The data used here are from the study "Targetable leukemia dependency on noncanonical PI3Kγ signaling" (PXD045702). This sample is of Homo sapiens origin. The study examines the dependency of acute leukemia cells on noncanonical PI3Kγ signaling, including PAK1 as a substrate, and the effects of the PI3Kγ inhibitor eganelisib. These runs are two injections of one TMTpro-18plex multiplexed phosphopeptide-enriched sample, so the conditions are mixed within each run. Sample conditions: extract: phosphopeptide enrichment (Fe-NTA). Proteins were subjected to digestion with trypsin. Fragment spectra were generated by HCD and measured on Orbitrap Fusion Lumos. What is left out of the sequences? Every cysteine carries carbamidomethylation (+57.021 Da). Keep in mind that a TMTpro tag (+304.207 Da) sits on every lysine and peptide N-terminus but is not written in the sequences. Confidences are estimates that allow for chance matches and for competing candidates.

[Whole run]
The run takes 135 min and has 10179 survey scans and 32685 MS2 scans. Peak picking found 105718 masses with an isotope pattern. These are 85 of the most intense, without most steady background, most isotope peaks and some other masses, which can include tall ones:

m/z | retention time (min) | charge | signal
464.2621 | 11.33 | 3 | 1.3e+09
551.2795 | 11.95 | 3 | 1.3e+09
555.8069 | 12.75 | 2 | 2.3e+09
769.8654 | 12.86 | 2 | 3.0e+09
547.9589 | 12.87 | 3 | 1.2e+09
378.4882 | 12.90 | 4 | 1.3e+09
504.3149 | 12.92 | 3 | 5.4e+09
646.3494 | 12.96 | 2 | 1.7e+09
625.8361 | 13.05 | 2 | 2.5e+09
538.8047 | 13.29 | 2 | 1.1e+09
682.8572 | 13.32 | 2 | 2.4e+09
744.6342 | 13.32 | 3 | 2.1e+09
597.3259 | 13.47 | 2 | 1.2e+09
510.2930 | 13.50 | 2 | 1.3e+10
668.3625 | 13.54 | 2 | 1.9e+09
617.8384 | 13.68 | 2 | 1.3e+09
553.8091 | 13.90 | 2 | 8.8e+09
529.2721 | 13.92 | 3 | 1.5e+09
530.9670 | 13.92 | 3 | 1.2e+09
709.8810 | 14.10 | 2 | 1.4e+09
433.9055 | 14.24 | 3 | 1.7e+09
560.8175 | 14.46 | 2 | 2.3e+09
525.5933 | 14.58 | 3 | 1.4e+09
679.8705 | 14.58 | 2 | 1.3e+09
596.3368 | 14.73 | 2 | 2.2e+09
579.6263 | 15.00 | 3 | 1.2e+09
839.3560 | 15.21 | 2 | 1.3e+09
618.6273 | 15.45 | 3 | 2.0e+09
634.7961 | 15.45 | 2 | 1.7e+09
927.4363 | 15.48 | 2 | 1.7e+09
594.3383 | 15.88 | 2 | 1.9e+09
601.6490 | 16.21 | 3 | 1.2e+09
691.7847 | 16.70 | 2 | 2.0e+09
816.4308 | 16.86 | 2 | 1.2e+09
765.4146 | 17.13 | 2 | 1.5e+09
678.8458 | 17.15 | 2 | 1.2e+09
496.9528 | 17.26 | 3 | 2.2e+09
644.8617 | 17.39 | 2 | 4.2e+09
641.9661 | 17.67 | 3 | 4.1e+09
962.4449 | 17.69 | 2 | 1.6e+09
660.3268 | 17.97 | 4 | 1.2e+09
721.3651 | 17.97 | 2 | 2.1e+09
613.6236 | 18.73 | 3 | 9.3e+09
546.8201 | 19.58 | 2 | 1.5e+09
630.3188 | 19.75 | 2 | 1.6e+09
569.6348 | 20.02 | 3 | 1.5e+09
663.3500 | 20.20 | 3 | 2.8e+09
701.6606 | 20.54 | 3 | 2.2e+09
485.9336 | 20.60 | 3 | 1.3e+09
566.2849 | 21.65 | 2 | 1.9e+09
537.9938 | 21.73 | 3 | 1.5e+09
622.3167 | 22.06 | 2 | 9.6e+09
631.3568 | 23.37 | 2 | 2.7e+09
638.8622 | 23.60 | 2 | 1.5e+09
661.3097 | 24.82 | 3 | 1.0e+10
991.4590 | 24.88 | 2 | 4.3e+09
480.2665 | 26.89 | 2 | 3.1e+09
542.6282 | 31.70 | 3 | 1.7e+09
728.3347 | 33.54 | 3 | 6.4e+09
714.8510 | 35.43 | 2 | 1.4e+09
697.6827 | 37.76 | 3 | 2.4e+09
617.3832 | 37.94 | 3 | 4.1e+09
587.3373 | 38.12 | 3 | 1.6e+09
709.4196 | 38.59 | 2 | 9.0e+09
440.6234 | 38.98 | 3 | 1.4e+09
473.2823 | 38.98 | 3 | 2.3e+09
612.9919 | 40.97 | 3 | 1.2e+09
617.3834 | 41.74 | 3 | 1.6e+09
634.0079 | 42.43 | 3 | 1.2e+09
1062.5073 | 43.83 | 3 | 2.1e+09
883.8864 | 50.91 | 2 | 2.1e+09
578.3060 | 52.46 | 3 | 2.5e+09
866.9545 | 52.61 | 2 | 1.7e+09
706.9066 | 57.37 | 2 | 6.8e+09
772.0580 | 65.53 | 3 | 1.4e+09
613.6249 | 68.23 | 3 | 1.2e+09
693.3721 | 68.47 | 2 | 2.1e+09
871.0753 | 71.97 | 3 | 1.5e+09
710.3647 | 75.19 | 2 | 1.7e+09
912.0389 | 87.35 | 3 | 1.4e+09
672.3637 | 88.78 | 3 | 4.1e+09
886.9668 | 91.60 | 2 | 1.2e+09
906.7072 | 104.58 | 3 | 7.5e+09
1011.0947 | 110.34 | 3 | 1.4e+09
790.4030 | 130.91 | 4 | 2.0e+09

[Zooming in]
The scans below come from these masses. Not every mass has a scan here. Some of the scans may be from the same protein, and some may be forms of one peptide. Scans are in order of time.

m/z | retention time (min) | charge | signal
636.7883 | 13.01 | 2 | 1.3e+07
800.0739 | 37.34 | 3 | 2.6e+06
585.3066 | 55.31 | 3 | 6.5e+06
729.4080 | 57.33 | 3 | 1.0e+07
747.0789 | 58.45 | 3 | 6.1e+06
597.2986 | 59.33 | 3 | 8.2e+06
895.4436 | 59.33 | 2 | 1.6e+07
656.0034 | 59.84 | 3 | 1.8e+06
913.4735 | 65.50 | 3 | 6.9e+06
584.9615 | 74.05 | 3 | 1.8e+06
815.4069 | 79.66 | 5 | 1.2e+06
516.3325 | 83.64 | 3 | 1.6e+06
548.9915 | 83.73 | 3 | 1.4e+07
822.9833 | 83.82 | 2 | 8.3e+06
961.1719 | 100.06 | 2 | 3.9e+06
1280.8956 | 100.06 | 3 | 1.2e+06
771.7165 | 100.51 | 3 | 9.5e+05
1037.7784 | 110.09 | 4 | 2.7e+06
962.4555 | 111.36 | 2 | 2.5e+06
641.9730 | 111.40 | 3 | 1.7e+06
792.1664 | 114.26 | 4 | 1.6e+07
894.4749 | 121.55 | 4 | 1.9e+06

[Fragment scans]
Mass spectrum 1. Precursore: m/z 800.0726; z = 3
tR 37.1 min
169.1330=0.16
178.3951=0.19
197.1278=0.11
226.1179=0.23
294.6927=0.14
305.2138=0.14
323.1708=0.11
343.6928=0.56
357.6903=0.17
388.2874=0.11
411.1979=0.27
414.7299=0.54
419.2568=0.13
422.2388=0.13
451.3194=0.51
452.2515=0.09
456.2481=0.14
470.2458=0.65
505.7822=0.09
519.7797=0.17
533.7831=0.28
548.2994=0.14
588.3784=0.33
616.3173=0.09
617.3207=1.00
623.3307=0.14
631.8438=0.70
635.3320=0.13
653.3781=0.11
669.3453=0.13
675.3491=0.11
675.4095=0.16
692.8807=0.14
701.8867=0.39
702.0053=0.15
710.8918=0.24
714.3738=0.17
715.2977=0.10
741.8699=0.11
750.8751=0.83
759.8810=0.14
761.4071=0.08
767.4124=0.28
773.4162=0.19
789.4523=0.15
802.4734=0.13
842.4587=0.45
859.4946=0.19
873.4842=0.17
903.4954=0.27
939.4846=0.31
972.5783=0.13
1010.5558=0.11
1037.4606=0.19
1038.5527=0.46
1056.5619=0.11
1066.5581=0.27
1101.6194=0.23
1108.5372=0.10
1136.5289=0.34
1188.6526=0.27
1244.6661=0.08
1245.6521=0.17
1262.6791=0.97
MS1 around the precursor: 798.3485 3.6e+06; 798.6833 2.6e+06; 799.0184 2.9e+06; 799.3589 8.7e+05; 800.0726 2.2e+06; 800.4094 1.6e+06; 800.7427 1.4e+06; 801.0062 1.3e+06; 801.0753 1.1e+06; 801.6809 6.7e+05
Labelled peaks: 451.3194 (y1), 588.3784 (y2), 294.6927 (y2++), 675.4095 (y3), 789.4523 (y4), 903.4954 (y5), 452.2515 (y5++), 1066.5581 (y6), 533.7831 (y6++), 1262.6791 (y8), 631.8438 (y8++), 842.4587 (y12++), 419.2568 (b1), 548.2994 (b2), 715.2977 (b3), 1037.4606 (b6), 1136.5289 (b7), 1244.6661 (y8-H2O), 1245.6521 (y8-NH3), 623.3307 (y8-NH3++), 617.3207 (b3-H3PO4), 714.3738 (b4-H3PO4), 939.4846 (b6-H3PO4), 1038.5527 (b7-H3PO4), 1108.5372 (a7), 767.4124 (precursor-H3PO4+++), 169.1330 (VP-CO internal), 197.1278 (VP internal), 226.1179 (PQ internal), 323.1708 (PPQ internal), 422.2388 (PPQV internal), 305.2138 (intact tag)
Top hit: NES[Phospho]PPQVPVYNNSHK
P(correct): 99%
Protein: CASP8-associated protein 2 (CASP8AP2, Q9UKL3)

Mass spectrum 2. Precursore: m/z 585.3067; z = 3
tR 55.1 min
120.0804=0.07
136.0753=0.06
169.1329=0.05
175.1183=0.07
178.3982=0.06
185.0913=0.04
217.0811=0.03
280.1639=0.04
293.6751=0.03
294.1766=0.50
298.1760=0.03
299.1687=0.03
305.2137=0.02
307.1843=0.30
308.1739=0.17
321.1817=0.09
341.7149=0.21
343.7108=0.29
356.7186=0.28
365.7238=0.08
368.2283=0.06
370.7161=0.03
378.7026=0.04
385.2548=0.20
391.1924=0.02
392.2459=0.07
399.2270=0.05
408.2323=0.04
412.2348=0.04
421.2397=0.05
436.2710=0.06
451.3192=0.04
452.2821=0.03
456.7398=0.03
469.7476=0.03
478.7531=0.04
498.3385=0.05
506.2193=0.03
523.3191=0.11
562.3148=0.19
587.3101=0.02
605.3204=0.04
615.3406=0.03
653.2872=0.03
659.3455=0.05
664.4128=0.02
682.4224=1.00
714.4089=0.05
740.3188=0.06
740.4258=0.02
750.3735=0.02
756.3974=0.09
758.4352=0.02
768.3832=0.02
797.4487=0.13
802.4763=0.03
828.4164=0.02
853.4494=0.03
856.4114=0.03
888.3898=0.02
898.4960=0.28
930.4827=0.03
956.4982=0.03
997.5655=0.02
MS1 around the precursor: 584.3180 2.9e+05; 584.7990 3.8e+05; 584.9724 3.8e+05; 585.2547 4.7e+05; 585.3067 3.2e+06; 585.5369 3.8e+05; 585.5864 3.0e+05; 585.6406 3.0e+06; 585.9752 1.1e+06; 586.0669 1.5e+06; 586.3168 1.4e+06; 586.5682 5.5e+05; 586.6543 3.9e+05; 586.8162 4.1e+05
Labelled peaks: 175.1183 (y1), 385.2548 (y3), 498.3385 (y4), 682.4224 (y6), 341.7149 (y6++), 797.4487 (y7), 399.2270 (y7++), 898.4960 (y8), 997.5655 (y9), 392.2459 (b1), 856.4114 (b5), 368.2283 (y3-NH3), 664.4128 (y6-H2O), 562.3148 (b3-H3PO4), 758.4352 (b5-H3PO4), 828.4164 (a5), 185.0913 (PS internal), 217.0811 (TD internal), 280.1639 (PVT-H2O internal), 298.1760 (PVT internal), 305.2137 (intact tag)
Top hit: STS[Phospho]PVTDPSIPIR
P(correct): 85%
Next best: ST[Phospho]SPVTDPSIPIR [10%]
Same sequence; the site is what is uncertain.
Protein: ETS-related transcription factor Elf-4 (ELF4, Q99607)

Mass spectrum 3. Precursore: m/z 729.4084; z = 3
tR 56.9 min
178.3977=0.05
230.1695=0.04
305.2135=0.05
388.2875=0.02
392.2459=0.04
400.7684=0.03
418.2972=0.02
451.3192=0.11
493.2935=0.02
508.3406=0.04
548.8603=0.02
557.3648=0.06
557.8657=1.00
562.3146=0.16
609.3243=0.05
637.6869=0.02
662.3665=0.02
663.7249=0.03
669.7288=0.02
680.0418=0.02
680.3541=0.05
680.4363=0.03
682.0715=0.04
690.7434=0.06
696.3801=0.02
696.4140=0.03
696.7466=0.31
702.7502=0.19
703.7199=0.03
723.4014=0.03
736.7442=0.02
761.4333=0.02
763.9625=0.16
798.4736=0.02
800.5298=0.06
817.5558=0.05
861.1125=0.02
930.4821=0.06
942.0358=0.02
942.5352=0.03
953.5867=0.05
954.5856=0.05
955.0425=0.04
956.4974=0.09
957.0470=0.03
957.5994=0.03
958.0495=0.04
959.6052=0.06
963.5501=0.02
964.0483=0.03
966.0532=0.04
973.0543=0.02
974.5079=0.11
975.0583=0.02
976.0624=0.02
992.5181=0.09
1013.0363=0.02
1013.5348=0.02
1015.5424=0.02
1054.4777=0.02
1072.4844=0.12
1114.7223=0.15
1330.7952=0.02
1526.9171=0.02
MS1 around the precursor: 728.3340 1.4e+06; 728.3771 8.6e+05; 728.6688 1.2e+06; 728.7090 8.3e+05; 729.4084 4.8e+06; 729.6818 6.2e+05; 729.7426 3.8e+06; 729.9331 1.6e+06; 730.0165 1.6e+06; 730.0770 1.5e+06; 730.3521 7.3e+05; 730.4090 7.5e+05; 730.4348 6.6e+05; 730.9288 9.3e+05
Against scan 2, this peptide measures about 432.31 Da heavier. Shared peaks include that scan's b1. Shifted by that mass, divided by the ion's charge: that scan's y3 to 817.5558 (y4 here), y6 to 1114.7223 (y7 here), y6++ to 557.8657 (y7++ here), y8 to 1330.7952 (y9 here).
Labelled peaks: 451.3192 (y1), 817.5558 (y4), 1114.7223 (y7), 557.8657 (y7++), 1330.7952 (y9), 1526.9171 (y11), 763.9625 (y11++), 392.2459 (b1), 493.2935 (b2), 1072.4844 (b7), 800.5298 (y4-NH3), 400.7684 (y4-NH3++), 548.8603 (y7-H2O++), 798.4736 (y12-H3PO4++), 562.3146 (b3-H3PO4), 974.5079 (b7-H3PO4), 1054.4777 (b7-H2O), 696.7466 (precursor-H3PO4+++), 723.4014 (precursor-H2O+++), 305.2135 (intact tag)
Top hit: STS[Phospho]PVTDPSIPIRK
P(correct): 99%
Protein: ETS-related transcription factor Elf-4 (ELF4, Q99607)

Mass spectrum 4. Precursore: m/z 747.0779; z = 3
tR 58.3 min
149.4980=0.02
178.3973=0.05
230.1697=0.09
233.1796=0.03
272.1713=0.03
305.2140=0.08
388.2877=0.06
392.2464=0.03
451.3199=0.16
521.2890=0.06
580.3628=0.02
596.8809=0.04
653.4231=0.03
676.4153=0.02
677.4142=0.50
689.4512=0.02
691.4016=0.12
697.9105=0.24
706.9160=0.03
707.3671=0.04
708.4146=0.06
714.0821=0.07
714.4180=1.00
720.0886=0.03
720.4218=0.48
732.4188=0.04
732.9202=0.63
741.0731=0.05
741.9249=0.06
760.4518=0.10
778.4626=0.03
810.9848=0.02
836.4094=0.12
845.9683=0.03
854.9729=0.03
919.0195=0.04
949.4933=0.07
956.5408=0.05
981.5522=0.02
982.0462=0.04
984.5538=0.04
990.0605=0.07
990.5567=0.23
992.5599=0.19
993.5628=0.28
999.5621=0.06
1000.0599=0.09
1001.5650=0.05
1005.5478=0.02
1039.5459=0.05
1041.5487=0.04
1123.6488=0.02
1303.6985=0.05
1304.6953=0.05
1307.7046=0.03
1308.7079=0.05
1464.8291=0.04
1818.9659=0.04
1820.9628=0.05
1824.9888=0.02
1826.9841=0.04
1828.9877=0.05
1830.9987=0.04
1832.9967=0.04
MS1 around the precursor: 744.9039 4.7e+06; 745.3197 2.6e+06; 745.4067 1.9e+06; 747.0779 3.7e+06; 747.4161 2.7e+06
Labelled peaks: 451.3199 (y1), 580.3628 (y2), 677.4142 (y3), 392.2464 (b1), 521.2890 (b2), 707.3671 (b3), 836.4094 (b4), 949.4933 (b5), 691.4016 (b6++), 760.4518 (y4-H3PO4), 596.8809 (y5-H3PO4++), 653.4231 (y6-H3PO4++), 810.9848 (y8-H3PO4++), 1464.8291 (b7-H3PO4), 732.9202 (b7-H3PO4++), 845.9683 (b9-H3PO4++), 714.4180 (precursor-H3PO4+++), 741.0731 (precursor-H2O+++), 305.2140 (intact tag)
Top hit: SEWELKT[Phospho]PEK
P(correct): 99%
Protein: CASP8-associated protein 2 (CASP8AP2, Q9UKL3)

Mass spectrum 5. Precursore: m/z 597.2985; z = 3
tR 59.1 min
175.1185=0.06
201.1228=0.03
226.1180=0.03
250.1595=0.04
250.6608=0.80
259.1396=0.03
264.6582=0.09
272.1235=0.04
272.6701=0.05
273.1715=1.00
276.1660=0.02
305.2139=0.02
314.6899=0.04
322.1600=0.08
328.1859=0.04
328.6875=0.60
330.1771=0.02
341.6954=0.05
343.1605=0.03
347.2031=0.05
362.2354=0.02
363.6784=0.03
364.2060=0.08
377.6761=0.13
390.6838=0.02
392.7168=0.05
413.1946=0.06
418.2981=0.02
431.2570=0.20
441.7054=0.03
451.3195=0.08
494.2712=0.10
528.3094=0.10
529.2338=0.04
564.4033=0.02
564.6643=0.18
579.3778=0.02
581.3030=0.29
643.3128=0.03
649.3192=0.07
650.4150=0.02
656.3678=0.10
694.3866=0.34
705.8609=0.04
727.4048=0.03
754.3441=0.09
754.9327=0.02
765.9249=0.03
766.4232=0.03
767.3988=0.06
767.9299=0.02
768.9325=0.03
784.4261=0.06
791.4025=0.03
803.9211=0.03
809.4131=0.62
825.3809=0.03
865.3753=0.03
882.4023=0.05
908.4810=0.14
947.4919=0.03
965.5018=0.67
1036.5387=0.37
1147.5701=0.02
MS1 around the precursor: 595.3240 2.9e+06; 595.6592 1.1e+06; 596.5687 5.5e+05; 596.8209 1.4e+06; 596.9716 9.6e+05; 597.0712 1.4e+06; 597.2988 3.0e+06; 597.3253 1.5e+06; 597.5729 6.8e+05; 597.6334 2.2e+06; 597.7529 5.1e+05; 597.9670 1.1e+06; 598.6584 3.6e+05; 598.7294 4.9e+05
Labelled peaks: 175.1185 (y1), 276.1660 (y2), 347.2031 (y3), 494.2712 (y4), 581.3030 (y5), 694.3866 (y6), 809.4131 (y7), 908.4810 (y8), 965.5018 (y9), 1036.5387 (y10), 362.2354 (b1), 529.2338 (b2), 754.3441 (b4), 825.3809 (b5), 882.4023 (b6), 259.1396 (y2-NH3), 330.1771 (y3-NH3), 791.4025 (y7-H2O), 947.4919 (y9-H2O), 1147.5701 (y11-NH3), 431.2570 (b2-H3PO4), 528.3094 (b3-H3PO4), 656.3678 (b4-H3PO4), 727.4048 (b5-H3PO4), 784.4261 (b6-H3PO4), 865.3753 (b6-NH3), 201.1228 (LS internal), 226.1180 (PQ internal), 272.1235 (GVD internal), 328.1859 (VDL internal), 343.1605 (AGVD internal), 305.2139 (intact tag)
Top hit: GS[Phospho]PQAGVDLSFATR
P(correct): 99%
Protein: Beta-1-syntrophin (SNTB1, Q13884)

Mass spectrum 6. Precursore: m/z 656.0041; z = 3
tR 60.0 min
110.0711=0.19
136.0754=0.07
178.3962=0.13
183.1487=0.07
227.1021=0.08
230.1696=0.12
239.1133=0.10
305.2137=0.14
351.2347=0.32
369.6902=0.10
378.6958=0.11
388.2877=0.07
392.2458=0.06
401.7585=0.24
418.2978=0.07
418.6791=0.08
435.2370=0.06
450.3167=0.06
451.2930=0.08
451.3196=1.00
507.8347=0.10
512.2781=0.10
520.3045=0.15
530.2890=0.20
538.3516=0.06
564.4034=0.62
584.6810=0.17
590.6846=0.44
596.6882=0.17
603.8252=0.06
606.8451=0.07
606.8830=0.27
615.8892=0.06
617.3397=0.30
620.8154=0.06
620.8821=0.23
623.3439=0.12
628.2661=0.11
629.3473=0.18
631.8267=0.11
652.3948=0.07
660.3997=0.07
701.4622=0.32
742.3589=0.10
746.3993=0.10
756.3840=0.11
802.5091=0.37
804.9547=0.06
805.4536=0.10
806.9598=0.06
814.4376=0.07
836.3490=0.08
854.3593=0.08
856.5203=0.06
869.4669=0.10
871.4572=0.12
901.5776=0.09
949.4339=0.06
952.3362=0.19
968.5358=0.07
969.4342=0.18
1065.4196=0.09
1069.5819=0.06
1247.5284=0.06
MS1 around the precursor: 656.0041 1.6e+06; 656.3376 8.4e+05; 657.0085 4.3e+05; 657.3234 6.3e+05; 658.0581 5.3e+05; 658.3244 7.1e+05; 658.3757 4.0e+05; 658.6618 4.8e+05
Labelled peaks: 451.3196 (y1), 564.4034 (y2), 701.4622 (y3), 351.2347 (y3++), 802.5091 (y4), 401.7585 (y4++), 901.5776 (y5), 451.2930 (y5++), 507.8347 (y6++), 620.8821 (y8++), 392.2458 (b1), 952.3362 (b5), 1065.4196 (b6), 628.2661 (b3-H3PO4), 854.3593 (b5-H3PO4), 1247.5284 (b8-H2O), 623.3439 (precursor-H3PO4+++), 227.1021 (PE internal), 239.1133 (TH internal), 110.0711 (immonium H), 305.2137 (intact tag)
Top hit: SS[Phospho]S[Phospho]PELVTHLK
P(correct): 95%
Protein: Rho GTPase-activating protein 1 (ARHGAP1, Q07960)

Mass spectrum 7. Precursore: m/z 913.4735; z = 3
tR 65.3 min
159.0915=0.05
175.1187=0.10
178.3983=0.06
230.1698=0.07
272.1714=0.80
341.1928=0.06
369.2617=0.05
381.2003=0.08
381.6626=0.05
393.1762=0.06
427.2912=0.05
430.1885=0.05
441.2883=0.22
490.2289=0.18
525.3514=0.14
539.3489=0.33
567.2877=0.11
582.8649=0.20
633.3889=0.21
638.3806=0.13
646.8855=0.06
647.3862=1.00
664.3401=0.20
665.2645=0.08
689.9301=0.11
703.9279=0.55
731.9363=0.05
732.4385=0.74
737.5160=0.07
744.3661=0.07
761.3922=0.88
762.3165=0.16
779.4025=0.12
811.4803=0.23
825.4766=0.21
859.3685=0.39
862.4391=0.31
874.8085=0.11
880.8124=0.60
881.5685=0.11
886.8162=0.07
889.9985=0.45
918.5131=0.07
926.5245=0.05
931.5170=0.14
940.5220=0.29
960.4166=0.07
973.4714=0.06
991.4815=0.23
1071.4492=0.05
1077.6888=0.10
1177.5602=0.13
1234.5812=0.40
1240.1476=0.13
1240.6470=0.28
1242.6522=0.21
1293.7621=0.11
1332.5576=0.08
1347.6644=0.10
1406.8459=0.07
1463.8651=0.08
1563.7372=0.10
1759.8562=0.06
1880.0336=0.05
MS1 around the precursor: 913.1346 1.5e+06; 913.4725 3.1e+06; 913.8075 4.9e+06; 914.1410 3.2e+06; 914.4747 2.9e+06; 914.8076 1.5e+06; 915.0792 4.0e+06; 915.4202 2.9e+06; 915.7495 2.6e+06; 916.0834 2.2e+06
Labelled peaks: 175.1187 (y1), 272.1714 (y2), 665.2645 (y5), 762.3165 (y6), 381.6626 (y6++), 859.3685 (y7), 430.1885 (y7++), 960.4166 (y8), 1332.5576 (y11), 737.5160 (b1), 369.2617 (b1++), 881.5685 (b3), 441.2883 (b3++), 1077.6888 (b5), 539.3489 (b5++), 582.8649 (b6++), 1293.7621 (b7), 647.3862 (b7++), 1406.8459 (b8), 703.9279 (b8++), 1463.8651 (b9), 732.4385 (b9++), 825.4766 (b10++), 889.9985 (b11++), 1880.0336 (b12), 940.5220 (b12++), 341.1928 (y3-H3PO4), 567.2877 (y5-H3PO4), 664.3401 (y6-H3PO4), 761.3922 (y7-H3PO4), 381.2003 (y7-H3PO4++), 862.4391 (y8-H3PO4), 991.4815 (y9-H3PO4), 1071.4492 (y9-H2O), 1177.5602 (y10-H3PO4), 1234.5812 (y11-H3PO4), 1347.6644 (y12-H3PO4), 1563.7372 (y14-H3PO4), 1759.8562 (y16-H3PO4), 638.3806 (b7-H2O++), 931.5170 (b12-H2O++), 880.8124 (precursor-H3PO4+++), 159.0915 (immonium W)
Top hit: KGSPVSEIGWETPPPES[Phospho]PR
P(correct): 99%
Protein: Beta-1-syntrophin (SNTB1, Q13884)

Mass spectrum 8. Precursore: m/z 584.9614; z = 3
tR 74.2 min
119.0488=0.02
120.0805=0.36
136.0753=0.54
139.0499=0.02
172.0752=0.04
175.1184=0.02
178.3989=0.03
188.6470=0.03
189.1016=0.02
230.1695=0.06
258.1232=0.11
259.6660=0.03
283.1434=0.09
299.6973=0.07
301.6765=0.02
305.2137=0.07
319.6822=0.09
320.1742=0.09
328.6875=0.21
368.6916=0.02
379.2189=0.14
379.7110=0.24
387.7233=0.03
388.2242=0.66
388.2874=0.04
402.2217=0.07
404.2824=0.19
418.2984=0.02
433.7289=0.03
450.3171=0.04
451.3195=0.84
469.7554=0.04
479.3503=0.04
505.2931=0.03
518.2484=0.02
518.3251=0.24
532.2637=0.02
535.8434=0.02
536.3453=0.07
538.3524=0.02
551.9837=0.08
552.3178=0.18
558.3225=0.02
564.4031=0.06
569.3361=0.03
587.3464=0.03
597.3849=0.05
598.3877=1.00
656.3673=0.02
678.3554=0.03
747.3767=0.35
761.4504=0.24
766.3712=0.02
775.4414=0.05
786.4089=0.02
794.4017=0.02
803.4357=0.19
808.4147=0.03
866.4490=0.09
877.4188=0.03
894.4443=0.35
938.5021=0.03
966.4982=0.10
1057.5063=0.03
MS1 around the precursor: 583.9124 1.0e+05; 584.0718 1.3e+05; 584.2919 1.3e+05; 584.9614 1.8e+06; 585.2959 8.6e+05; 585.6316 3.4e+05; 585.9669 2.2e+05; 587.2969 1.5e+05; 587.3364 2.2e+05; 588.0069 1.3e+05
Labelled peaks: 451.3195 (y1), 598.3877 (y2), 299.6973 (y2++), 761.4504 (y3), 404.2824 (b1), 518.3251 (b2), 678.3554 (b3), 747.3767 (b4-H3PO4), 894.4443 (b5-H3PO4), 1057.5063 (b6-H3PO4), 120.0805 (immonium F), 136.0753 (immonium Y), 305.2137 (intact tag)
Top hit: VNCS[Phospho]FYFK
P(correct): 99%
Protein: Splicing factor U2AF 35 kDa subunit (U2AF1, Q01081) (or a close relative)

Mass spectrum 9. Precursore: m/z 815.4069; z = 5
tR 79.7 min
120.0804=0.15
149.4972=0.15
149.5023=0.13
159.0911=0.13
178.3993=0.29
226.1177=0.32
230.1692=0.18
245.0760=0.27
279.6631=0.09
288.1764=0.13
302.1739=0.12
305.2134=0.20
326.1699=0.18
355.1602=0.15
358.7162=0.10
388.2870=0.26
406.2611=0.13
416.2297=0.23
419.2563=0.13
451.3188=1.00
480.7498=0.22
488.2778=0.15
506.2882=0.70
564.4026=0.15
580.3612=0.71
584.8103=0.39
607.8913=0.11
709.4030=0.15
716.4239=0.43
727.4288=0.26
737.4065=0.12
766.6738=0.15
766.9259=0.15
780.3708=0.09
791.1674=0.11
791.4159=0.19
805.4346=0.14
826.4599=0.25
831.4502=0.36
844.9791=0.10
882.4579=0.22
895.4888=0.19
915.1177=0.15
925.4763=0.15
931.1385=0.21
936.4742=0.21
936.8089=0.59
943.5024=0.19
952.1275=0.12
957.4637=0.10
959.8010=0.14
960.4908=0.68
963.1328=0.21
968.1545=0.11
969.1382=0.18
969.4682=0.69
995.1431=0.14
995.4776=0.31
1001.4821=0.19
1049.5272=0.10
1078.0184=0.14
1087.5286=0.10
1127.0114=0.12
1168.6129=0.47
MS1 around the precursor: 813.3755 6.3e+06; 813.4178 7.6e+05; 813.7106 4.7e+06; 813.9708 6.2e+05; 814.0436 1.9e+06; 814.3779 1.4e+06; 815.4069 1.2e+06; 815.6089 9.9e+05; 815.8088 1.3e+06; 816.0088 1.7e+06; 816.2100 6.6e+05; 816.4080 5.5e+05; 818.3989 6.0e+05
Labelled peaks: 451.3188 (y1), 580.3612 (y2), 727.4288 (y3), 943.5024 (y5), 1168.6129 (y7), 584.8103 (y7++), 419.2563 (b1), 506.2882 (b2), 716.4239 (b4), 831.4502 (b5), 960.4908 (b6), 969.1382 (b20+++), 1001.4821 (b21+++), 488.2778 (b2-H2O), 326.1699 (PLD internal), 355.1602 (PQE internal), 120.0804 (immonium F), 305.2134 (intact tag)
Top hit: NSPLDELEEGEIRS[Phospho]DSETSKPQESFEK
P(correct): 30%
Next best: NSPLDELEEGEIRSDS[Phospho]ETSKPQESFEK [30%]; NSPLDELEEGEIRSDSETS[Phospho]KPQESFEK [20%]; NSPLDELEEGEIRSDSET[Phospho]SKPQESFEK [10%]
Same sequence; the site is what is uncertain.
Protein: CASP8-associated protein 2 (CASP8AP2, Q9UKL3)

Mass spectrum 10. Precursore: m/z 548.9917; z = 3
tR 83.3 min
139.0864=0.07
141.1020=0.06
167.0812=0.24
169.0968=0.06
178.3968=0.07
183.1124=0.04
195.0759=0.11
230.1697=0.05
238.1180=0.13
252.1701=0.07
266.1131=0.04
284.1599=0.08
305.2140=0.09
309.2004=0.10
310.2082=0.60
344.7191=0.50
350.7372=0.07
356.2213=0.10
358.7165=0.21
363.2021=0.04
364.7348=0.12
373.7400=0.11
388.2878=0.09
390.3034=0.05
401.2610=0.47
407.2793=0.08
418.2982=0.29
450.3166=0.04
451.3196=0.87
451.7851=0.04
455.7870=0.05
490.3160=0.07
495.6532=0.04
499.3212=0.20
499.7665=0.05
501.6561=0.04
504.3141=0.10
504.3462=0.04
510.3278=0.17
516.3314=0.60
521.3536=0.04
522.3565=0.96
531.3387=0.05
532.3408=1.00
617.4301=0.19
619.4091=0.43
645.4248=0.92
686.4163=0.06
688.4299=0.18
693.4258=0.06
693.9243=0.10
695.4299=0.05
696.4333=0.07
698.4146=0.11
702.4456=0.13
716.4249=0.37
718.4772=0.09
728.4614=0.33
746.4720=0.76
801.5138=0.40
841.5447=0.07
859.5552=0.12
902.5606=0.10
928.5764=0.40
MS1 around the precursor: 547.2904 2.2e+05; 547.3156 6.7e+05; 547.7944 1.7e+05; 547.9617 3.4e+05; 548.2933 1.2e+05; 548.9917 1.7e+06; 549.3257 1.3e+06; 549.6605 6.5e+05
Labelled peaks: 451.3196 (y1), 522.3565 (y2), 619.4091 (y3), 310.2082 (y3++), 418.2982 (b1), 532.3408 (b2), 645.4248 (b3), 746.4720 (b4), 859.5552 (b5), 688.4299 (y4-H3PO4), 344.7191 (y4-H3PO4++), 801.5138 (y5-H3PO4), 401.2610 (y5-H3PO4++), 902.5606 (y6-H3PO4), 451.7851 (y6-H3PO4++), 728.4614 (b4-H2O), 841.5447 (b5-H2O), 928.5764 (b6-H3PO4), 390.3034 (a1), 504.3462 (a2), 617.4301 (a3), 718.4772 (a4), 516.3314 (precursor-H3PO4+++), 141.1020 (PA-CO internal), 169.0968 (PA internal), 305.2140 (intact tag)
Top hit: LNLTLS[Phospho]PAK
P(correct): 99%
Protein: CASP8-associated protein 2 (CASP8AP2, Q9UKL3)

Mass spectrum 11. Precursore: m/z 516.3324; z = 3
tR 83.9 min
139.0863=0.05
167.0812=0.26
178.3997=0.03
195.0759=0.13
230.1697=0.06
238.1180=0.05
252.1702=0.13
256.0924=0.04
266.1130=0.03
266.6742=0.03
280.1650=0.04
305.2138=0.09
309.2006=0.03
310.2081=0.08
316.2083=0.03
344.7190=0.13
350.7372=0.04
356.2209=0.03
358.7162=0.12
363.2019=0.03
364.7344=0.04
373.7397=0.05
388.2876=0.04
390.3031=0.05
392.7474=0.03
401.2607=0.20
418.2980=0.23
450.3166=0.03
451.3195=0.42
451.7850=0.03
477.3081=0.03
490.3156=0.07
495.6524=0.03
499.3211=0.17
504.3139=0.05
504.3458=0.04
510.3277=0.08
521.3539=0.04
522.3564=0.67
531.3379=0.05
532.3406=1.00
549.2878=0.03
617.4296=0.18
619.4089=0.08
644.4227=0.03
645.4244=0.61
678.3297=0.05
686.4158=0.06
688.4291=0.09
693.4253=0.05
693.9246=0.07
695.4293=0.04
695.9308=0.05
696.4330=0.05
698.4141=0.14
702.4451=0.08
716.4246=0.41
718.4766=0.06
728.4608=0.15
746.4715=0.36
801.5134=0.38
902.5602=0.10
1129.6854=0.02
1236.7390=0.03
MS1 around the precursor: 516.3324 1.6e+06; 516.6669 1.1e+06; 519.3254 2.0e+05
Against scan 10, this peptide measures about 97.98 Da lighter. Shared peaks include that scan's b1, b2, b3, b4, y1, y2, y3 and y3++.
Labelled peaks: 451.3195 (y1), 522.3564 (y2), 619.4089 (y3), 310.2081 (y3++), 688.4291 (y4), 344.7190 (y4++), 801.5134 (y5), 401.2607 (y5++), 902.5602 (y6), 451.7850 (y6++), 1129.6854 (y8), 418.2980 (b1), 532.3406 (b2), 645.4244 (b3), 746.4715 (b4), 392.7474 (y5-NH3++), 499.3211 (y7-H2O++), 728.4608 (b4-H2O), 390.3031 (a1), 504.3458 (a2), 617.4296 (a3), 718.4766 (a4), 510.3277 (precursor-H2O+++), 139.0863 (S[Dehydrated]P-CO internal), 167.0812 (S[Dehydrated]P internal), 238.1180 (S[Dehydrated]PA internal), 280.1650 (LS[Dehydrated]P internal), 305.2138 (intact tag)
Top hit: LNLTLS[Dehydrated]PAK
P(correct): 90%
Protein: CASP8-associated protein 2 (CASP8AP2, Q9UKL3)

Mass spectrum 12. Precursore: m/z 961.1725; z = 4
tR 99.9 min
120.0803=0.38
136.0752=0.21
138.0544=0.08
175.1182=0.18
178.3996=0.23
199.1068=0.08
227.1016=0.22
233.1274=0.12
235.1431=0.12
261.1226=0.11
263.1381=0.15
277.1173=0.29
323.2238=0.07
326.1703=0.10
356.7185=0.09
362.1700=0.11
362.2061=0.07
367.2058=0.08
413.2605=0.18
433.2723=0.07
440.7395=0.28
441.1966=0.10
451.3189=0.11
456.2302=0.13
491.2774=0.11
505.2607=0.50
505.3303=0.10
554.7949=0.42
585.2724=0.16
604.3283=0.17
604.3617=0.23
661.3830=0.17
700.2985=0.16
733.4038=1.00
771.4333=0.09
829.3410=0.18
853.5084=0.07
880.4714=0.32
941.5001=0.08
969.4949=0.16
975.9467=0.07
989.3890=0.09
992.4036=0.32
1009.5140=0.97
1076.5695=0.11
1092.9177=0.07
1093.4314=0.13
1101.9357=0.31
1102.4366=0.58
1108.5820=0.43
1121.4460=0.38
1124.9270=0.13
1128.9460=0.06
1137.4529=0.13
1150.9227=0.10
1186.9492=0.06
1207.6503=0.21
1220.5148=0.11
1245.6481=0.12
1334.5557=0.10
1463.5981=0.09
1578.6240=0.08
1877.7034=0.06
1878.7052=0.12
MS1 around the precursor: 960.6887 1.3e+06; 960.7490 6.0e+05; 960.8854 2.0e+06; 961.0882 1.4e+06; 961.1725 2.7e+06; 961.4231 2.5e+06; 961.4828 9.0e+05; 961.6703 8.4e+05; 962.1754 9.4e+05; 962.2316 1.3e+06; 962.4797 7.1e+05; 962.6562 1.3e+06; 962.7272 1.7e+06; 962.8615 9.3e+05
Labelled peaks: 175.1182 (y1), 456.2302 (y4), 585.2724 (y5), 700.2985 (y6), 829.3410 (y7), 277.1173 (y7+++), 992.4036 (y8), 1121.4460 (y9), 1220.5148 (y10), 1334.5557 (y11), 1463.5981 (y12), 1578.6240 (y13), 1150.9227 (y19++), 491.2774 (b2), 604.3617 (b3), 733.4038 (b4), 880.4714 (b5), 1009.5140 (b6), 1108.5820 (b7), 1207.6503 (b8), 1877.7034 (y16-H3PO4), 1101.9357 (y19-H3PO4++), 1137.4529 (y20-H3PO4++), 199.1068 (PE-CO internal), 227.1016 (PE internal), 235.1431 (VY-CO internal), 263.1381 (VY internal), 326.1703 (PEV internal), 362.2061 (VVY internal), 441.1966 (PEVD internal), 120.0803 (immonium F), 136.0752 (immonium Y), 1102.4366 (y19-H3PO4++ 13C), 1878.7052 (y16-H3PO4 13C)
Top hit: GEIEFEVVYVAPEVDS[Phospho]DDENVEYEDESGHR picked at isotope +1
P(correct): 99%
Protein: Golgi-associated PDZ and coiled-coil motif-containing protein (GOPC, Q9HD26)

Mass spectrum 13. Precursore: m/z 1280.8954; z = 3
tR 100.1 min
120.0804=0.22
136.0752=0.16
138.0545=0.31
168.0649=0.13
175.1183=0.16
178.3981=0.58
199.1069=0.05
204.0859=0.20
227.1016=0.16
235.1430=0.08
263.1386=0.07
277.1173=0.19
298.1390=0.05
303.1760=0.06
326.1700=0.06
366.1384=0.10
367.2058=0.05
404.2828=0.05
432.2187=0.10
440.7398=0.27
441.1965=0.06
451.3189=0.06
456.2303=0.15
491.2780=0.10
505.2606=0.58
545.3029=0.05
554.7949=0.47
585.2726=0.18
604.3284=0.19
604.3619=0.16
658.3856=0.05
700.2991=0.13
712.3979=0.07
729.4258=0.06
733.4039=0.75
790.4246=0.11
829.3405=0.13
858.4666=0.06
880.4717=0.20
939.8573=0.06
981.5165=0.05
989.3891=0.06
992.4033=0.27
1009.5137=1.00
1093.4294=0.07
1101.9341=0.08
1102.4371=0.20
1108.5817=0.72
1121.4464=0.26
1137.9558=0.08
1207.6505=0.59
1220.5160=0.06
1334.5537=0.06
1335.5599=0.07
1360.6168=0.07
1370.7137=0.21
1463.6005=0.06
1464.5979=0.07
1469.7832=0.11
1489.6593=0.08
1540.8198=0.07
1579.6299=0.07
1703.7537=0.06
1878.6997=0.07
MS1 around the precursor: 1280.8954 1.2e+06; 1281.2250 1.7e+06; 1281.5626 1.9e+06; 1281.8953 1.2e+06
Labelled peaks: 175.1183 (y1), 456.2303 (y4), 585.2726 (y5), 700.2991 (y6), 829.3405 (y7), 992.4033 (y8), 1121.4464 (y9), 1220.5160 (y10), 1334.5537 (y11), 1463.6005 (y12), 491.2780 (b2), 604.3619 (b3), 733.4039 (b4), 880.4717 (b5), 1009.5137 (b6), 1108.5817 (b7), 1207.6505 (b8), 1370.7137 (b9), 1469.7832 (b10), 1540.8198 (b11), 1101.9341 (y19-H3PO4++), 981.5165 (a6), 199.1069 (PE-CO internal), 227.1016 (PE internal), 235.1430 (VY-CO internal), 263.1386 (VY internal), 277.1173 (EF internal), 298.1390 (APE internal), 326.1700 (PEV internal), 441.1965 (PEVD internal), 120.0804 (immonium F), 136.0752 (immonium Y), 1102.4371 (y19-H3PO4++ 13C), 1335.5599 (y11 13C), 1464.5979 (y12 13C)
Top hit: GEIEFEVVYVAPEVDS[Phospho]DDENVEYEDESGHR
P(correct): 99%
Protein: Golgi-associated PDZ and coiled-coil motif-containing protein (GOPC, Q9HD26)

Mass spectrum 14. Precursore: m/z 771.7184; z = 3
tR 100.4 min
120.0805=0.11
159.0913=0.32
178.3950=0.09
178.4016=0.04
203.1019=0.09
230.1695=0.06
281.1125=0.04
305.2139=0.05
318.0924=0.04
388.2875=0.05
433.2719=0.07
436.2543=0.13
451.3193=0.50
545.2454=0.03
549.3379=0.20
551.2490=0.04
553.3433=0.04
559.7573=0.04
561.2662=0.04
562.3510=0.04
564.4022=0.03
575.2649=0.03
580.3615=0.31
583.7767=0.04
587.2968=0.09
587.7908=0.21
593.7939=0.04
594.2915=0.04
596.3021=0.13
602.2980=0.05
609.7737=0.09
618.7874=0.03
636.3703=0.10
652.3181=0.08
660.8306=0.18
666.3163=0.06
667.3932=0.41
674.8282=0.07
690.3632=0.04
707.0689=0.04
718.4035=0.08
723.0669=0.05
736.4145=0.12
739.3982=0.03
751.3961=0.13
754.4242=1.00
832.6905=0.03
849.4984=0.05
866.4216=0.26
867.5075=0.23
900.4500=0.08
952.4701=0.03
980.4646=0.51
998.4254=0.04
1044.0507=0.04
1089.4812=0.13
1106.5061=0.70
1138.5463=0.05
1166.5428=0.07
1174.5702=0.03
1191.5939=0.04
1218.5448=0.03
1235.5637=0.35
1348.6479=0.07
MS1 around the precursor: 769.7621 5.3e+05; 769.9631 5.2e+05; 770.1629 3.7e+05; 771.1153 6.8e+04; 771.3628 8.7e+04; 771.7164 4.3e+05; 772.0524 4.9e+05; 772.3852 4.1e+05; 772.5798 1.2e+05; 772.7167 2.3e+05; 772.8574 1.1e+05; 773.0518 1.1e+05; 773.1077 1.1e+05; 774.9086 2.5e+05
Labelled peaks: 451.3193 (y1), 580.3615 (y2), 667.3932 (y3), 754.4242 (y4), 867.5075 (y5), 436.2543 (b1), 549.3379 (b2), 636.3703 (b3), 751.3961 (b4), 866.4216 (b5), 980.4646 (b6), 1166.5428 (b7), 562.3510 (y2-H2O), 736.4145 (y4-H2O), 849.4984 (y5-H2O), 1235.5637 (b8-H3PO4), 1348.6479 (b9-H3PO4), 952.4701 (a6), 1138.5463 (a7), 318.0924 (SDD internal), 159.0913 (immonium W), 305.2139 (intact tag)
Top hit: MISDDNWS[Phospho]LLSSEK
P(correct): 99%
Protein: CASP8-associated protein 2 (CASP8AP2, Q9UKL3)

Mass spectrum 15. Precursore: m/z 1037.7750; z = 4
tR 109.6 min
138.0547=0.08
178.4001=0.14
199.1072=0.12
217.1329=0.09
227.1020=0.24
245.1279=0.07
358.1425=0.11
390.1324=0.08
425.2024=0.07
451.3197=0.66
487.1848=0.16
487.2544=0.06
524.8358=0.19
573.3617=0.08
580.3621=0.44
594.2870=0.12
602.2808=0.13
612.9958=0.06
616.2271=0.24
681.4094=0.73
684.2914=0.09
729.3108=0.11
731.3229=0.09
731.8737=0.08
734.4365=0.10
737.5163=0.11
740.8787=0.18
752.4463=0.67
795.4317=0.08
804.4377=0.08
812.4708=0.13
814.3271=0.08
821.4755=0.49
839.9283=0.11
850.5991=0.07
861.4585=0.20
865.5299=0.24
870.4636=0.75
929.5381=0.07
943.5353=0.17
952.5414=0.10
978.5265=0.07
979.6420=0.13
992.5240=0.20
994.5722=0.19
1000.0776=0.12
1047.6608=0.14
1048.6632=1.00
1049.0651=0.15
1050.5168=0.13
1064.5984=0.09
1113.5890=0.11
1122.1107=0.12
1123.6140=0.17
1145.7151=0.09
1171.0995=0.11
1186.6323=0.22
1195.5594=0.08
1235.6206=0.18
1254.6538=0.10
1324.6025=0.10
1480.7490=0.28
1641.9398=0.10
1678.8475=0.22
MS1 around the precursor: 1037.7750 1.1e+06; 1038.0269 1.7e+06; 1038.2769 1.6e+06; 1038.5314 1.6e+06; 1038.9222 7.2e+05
Labelled peaks: 451.3197 (y1), 580.3621 (y2), 681.4094 (y3), 752.4463 (y4), 865.5299 (y5), 994.5722 (y6), 1123.6140 (y7), 1254.6538 (y8), 1480.7490 (y10), 740.8787 (y10++), 1678.8475 (y12), 839.9283 (y12++), 737.5163 (b1), 850.5991 (b2), 979.6420 (b3), 870.4636 (b10++), 992.5240 (b12++), 1049.0651 (b13++), 1113.5890 (b14++), 1171.0995 (b15++), 1235.6206 (b16++), 734.4365 (y4-H2O), 731.8737 (y10-H2O++), 1048.6632 (b4-H3PO4), 524.8358 (b4-H3PO4++), 1145.7151 (b5-H3PO4), 573.3617 (b5-H3PO4++), 804.4377 (b9-H2O++), 1641.9398 (b10-H3PO4), 821.4755 (b10-H3PO4++), 861.4585 (b10-H2O++), 943.5353 (b12-H3PO4++), 1000.0776 (b13-H3PO4++), 1064.5984 (b14-H3PO4++), 1122.1107 (b15-H3PO4++), 1186.6323 (b16-H3PO4++), 199.1072 (PT internal), 217.1329 (PF-CO internal), 227.1020 (EP internal), 245.1279 (PF internal), 358.1425 (PEM internal), 390.1324 (EME internal), 425.2024 (EPTP internal), 487.1848 (PEME internal), 487.2544 (PFLE internal), 594.2870 (PPPSTN internal), 602.2808 (PFLED internal), 616.2271 (PEMEE internal), 729.3108 (PEMEEL internal), 731.3229 (PFLEDE internal)
Top hit: KLES[Phospho]PPPSTNPFLEDEPTPEMEELATEK
P(correct): 99%
Protein: Vacuolar protein sorting-associated protein 53 homolog (VPS53, Q5VIR6)

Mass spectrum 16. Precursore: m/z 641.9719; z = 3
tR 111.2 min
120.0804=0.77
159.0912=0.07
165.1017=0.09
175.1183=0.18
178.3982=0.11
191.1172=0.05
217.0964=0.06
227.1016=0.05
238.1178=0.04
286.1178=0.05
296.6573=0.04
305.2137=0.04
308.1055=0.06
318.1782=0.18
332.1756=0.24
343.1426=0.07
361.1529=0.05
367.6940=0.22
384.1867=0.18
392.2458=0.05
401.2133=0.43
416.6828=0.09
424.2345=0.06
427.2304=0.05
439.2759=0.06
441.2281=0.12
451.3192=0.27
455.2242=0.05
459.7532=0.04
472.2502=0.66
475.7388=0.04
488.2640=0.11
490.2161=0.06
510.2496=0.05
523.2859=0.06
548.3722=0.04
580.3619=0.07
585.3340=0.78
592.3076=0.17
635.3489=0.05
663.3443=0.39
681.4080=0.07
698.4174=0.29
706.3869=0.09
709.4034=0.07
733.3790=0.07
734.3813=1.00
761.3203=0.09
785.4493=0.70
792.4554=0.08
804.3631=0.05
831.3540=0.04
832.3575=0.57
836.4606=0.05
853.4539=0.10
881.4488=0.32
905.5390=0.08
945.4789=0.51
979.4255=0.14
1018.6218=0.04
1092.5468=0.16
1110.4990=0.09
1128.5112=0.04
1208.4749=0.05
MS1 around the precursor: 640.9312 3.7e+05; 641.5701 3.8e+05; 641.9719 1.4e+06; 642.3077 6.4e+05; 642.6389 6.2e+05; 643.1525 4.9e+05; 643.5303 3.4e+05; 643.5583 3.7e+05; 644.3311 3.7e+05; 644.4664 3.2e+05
Labelled peaks: 175.1183 (y1), 401.2133 (y3), 472.2502 (y4), 585.3340 (y5), 698.4174 (y6), 785.4493 (y7), 945.4789 (y8), 1092.5468 (y9), 392.2458 (b1), 523.2859 (b2), 761.3203 (b4), 832.3575 (b5), 979.4255 (b6), 384.1867 (y3-NH3), 455.2242 (y4-NH3), 592.3076 (b3-H3PO4), 663.3443 (b4-H3PO4), 734.3813 (b5-H3PO4), 881.4488 (b6-H3PO4), 1128.5112 (b8-H3PO4), 1208.4749 (b8-H2O), 804.3631 (a5), 227.1016 (PE internal), 308.1055 (FC internal), 343.1426 (CSL-H2O internal), 361.1529 (CSL internal), 120.0804 (immonium F), 305.2137 (intact tag)
Top hit: SMS[Phospho]AAFCSLLAPER
P(correct): 99%
Protein: Ras and Rab interactor 1 (RIN1, Q13671)

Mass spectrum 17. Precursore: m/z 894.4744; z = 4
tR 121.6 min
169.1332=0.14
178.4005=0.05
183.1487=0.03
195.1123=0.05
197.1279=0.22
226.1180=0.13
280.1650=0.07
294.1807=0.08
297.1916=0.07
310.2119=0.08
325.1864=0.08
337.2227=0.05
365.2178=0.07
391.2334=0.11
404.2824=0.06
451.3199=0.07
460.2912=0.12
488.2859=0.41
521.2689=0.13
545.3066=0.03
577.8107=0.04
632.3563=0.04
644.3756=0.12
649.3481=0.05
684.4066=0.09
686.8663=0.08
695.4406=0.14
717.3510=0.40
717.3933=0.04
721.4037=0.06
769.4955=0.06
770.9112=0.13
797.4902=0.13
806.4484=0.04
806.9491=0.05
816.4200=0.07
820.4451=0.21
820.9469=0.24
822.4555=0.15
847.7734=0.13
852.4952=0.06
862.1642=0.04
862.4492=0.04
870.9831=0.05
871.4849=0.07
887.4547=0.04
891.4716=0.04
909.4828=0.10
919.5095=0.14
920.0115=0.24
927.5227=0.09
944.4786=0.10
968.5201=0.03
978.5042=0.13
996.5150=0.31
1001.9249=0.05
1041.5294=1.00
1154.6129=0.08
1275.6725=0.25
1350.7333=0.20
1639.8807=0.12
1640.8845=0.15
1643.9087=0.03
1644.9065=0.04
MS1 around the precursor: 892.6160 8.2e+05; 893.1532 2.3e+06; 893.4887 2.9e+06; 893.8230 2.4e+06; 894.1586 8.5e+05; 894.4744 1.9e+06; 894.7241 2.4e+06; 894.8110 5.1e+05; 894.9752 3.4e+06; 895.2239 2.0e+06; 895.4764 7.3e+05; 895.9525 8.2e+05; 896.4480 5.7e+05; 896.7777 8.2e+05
Labelled peaks: 717.3510 (y6), 816.4200 (y7), 887.4547 (y8), 944.4786 (y9), 1041.5294 (y10), 521.2689 (y10++), 1154.6129 (y11), 577.8107 (y11++), 1350.7333 (y13), 1643.9087 (y16), 870.9831 (y17++), 919.5095 (y18++), 404.2824 (b1), 721.4037 (b4), 822.4555 (b5), 909.4828 (b6), 996.5150 (b7), 891.4716 (b6-H2O), 978.5042 (b7-H2O), 1275.6725 (b10-H3PO4), 1639.8807 (b14-H3PO4), 968.5201 (a7), 169.1332 (VP-CO internal), 195.1123 (PP internal), 197.1279 (VP internal), 226.1180 (PGA internal), 294.1807 (VPP internal), 310.2119 (PVL internal), 325.1864 (PGAV internal), 365.2178 (PPAV internal), 391.2334 (VPPP internal), 488.2859 (PPPPV internal), 871.4849 (y17++ 13C), 920.0115 (y18++ 13C), 1640.8845 (b14-H3PO4 13C), 1644.9065 (y16 13C)
Top hit: VSTETSSPLS[Phospho]PPAVPPPPVPVLPGAVPSQTER
P(correct): 95%
Protein: Ras and Rab interactor 1 (RIN1, Q13671)

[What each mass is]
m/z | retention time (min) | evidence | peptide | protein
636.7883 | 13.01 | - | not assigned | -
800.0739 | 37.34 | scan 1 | NES[Phospho]PPQVPVYNNSHK | CASP8AP2
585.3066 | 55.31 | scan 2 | STS[Phospho]PVTDPSIPIR (site uncertain) | ELF4
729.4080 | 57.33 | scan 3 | STS[Phospho]PVTDPSIPIRK | ELF4
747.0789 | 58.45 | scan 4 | SEWELKT[Phospho]PEK | CASP8AP2
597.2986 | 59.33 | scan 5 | GS[Phospho]PQAGVDLSFATR | SNTB1
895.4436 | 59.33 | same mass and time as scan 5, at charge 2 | GS[Phospho]PQAGVDLSFATR | SNTB1
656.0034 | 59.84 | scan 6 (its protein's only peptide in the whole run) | SS[Phospho]S[Phospho]PELVTHLK | ARHGAP1 (rests on one peptide)
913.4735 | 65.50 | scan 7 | KGSPVSEIGWETPPPES[Phospho]PR | SNTB1
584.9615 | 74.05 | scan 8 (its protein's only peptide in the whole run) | VNCS[Phospho]FYFK | U2AF1 (or a close relative) (rests on one peptide)
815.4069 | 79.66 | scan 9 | NSPLDELEEGEIRS[Phospho]DSETSKPQESFEK (site uncertain) | CASP8AP2
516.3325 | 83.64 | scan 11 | LNLTLS[Dehydrated]PAK | CASP8AP2
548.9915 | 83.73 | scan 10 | LNLTLS[Phospho]PAK | CASP8AP2
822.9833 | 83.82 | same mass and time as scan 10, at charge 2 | LNLTLS[Phospho]PAK | CASP8AP2
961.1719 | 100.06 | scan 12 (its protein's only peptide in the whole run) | GEIEFEVVYVAPEVDS[Phospho]DDENVEYEDESGHR picked at isotope +1 | GOPC (rests on one peptide)
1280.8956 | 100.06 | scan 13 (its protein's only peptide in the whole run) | GEIEFEVVYVAPEVDS[Phospho]DDENVEYEDESGHR | GOPC (rests on one peptide)
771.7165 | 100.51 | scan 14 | MISDDNWS[Phospho]LLSSEK | CASP8AP2
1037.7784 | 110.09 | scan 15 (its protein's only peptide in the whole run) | KLES[Phospho]PPPSTNPFLEDEPTPEMEELATEK | VPS53 (rests on one peptide)
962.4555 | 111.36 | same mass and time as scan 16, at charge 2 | SMS[Phospho]AAFCSLLAPER | RIN1
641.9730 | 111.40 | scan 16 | SMS[Phospho]AAFCSLLAPER | RIN1
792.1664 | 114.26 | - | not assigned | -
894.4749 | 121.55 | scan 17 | VSTETSSPLS[Phospho]PPAVPPPPVPVLPGAVPSQTER | RIN1

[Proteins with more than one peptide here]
- Scans 1, 4, 9, 10, 11 and 14: 5 peptides of CASP8-associated protein 2 (CASP8AP2, Q9UKL3). These scans cover residues 562-570, 873-887, 927-953, 1334-1343 and 1373-1386 of its 1982 residues.
- Scans 2 and 3: 2 peptides of ETS-related transcription factor Elf-4 (ELF4, Q99607). These scans cover residues 186-199 of its 663 residues.
- Scans 5 and 7: 2 peptides of Beta-1-syntrophin (SNTB1, Q13884). These scans cover residues 203-221 and 388-401 of its 538 residues.
- Scans 16 and 17: 2 peptides of Ras and Rab interactor 1 (RIN1, Q13671). These scans cover residues 249-280 and 349-362 of its 783 residues.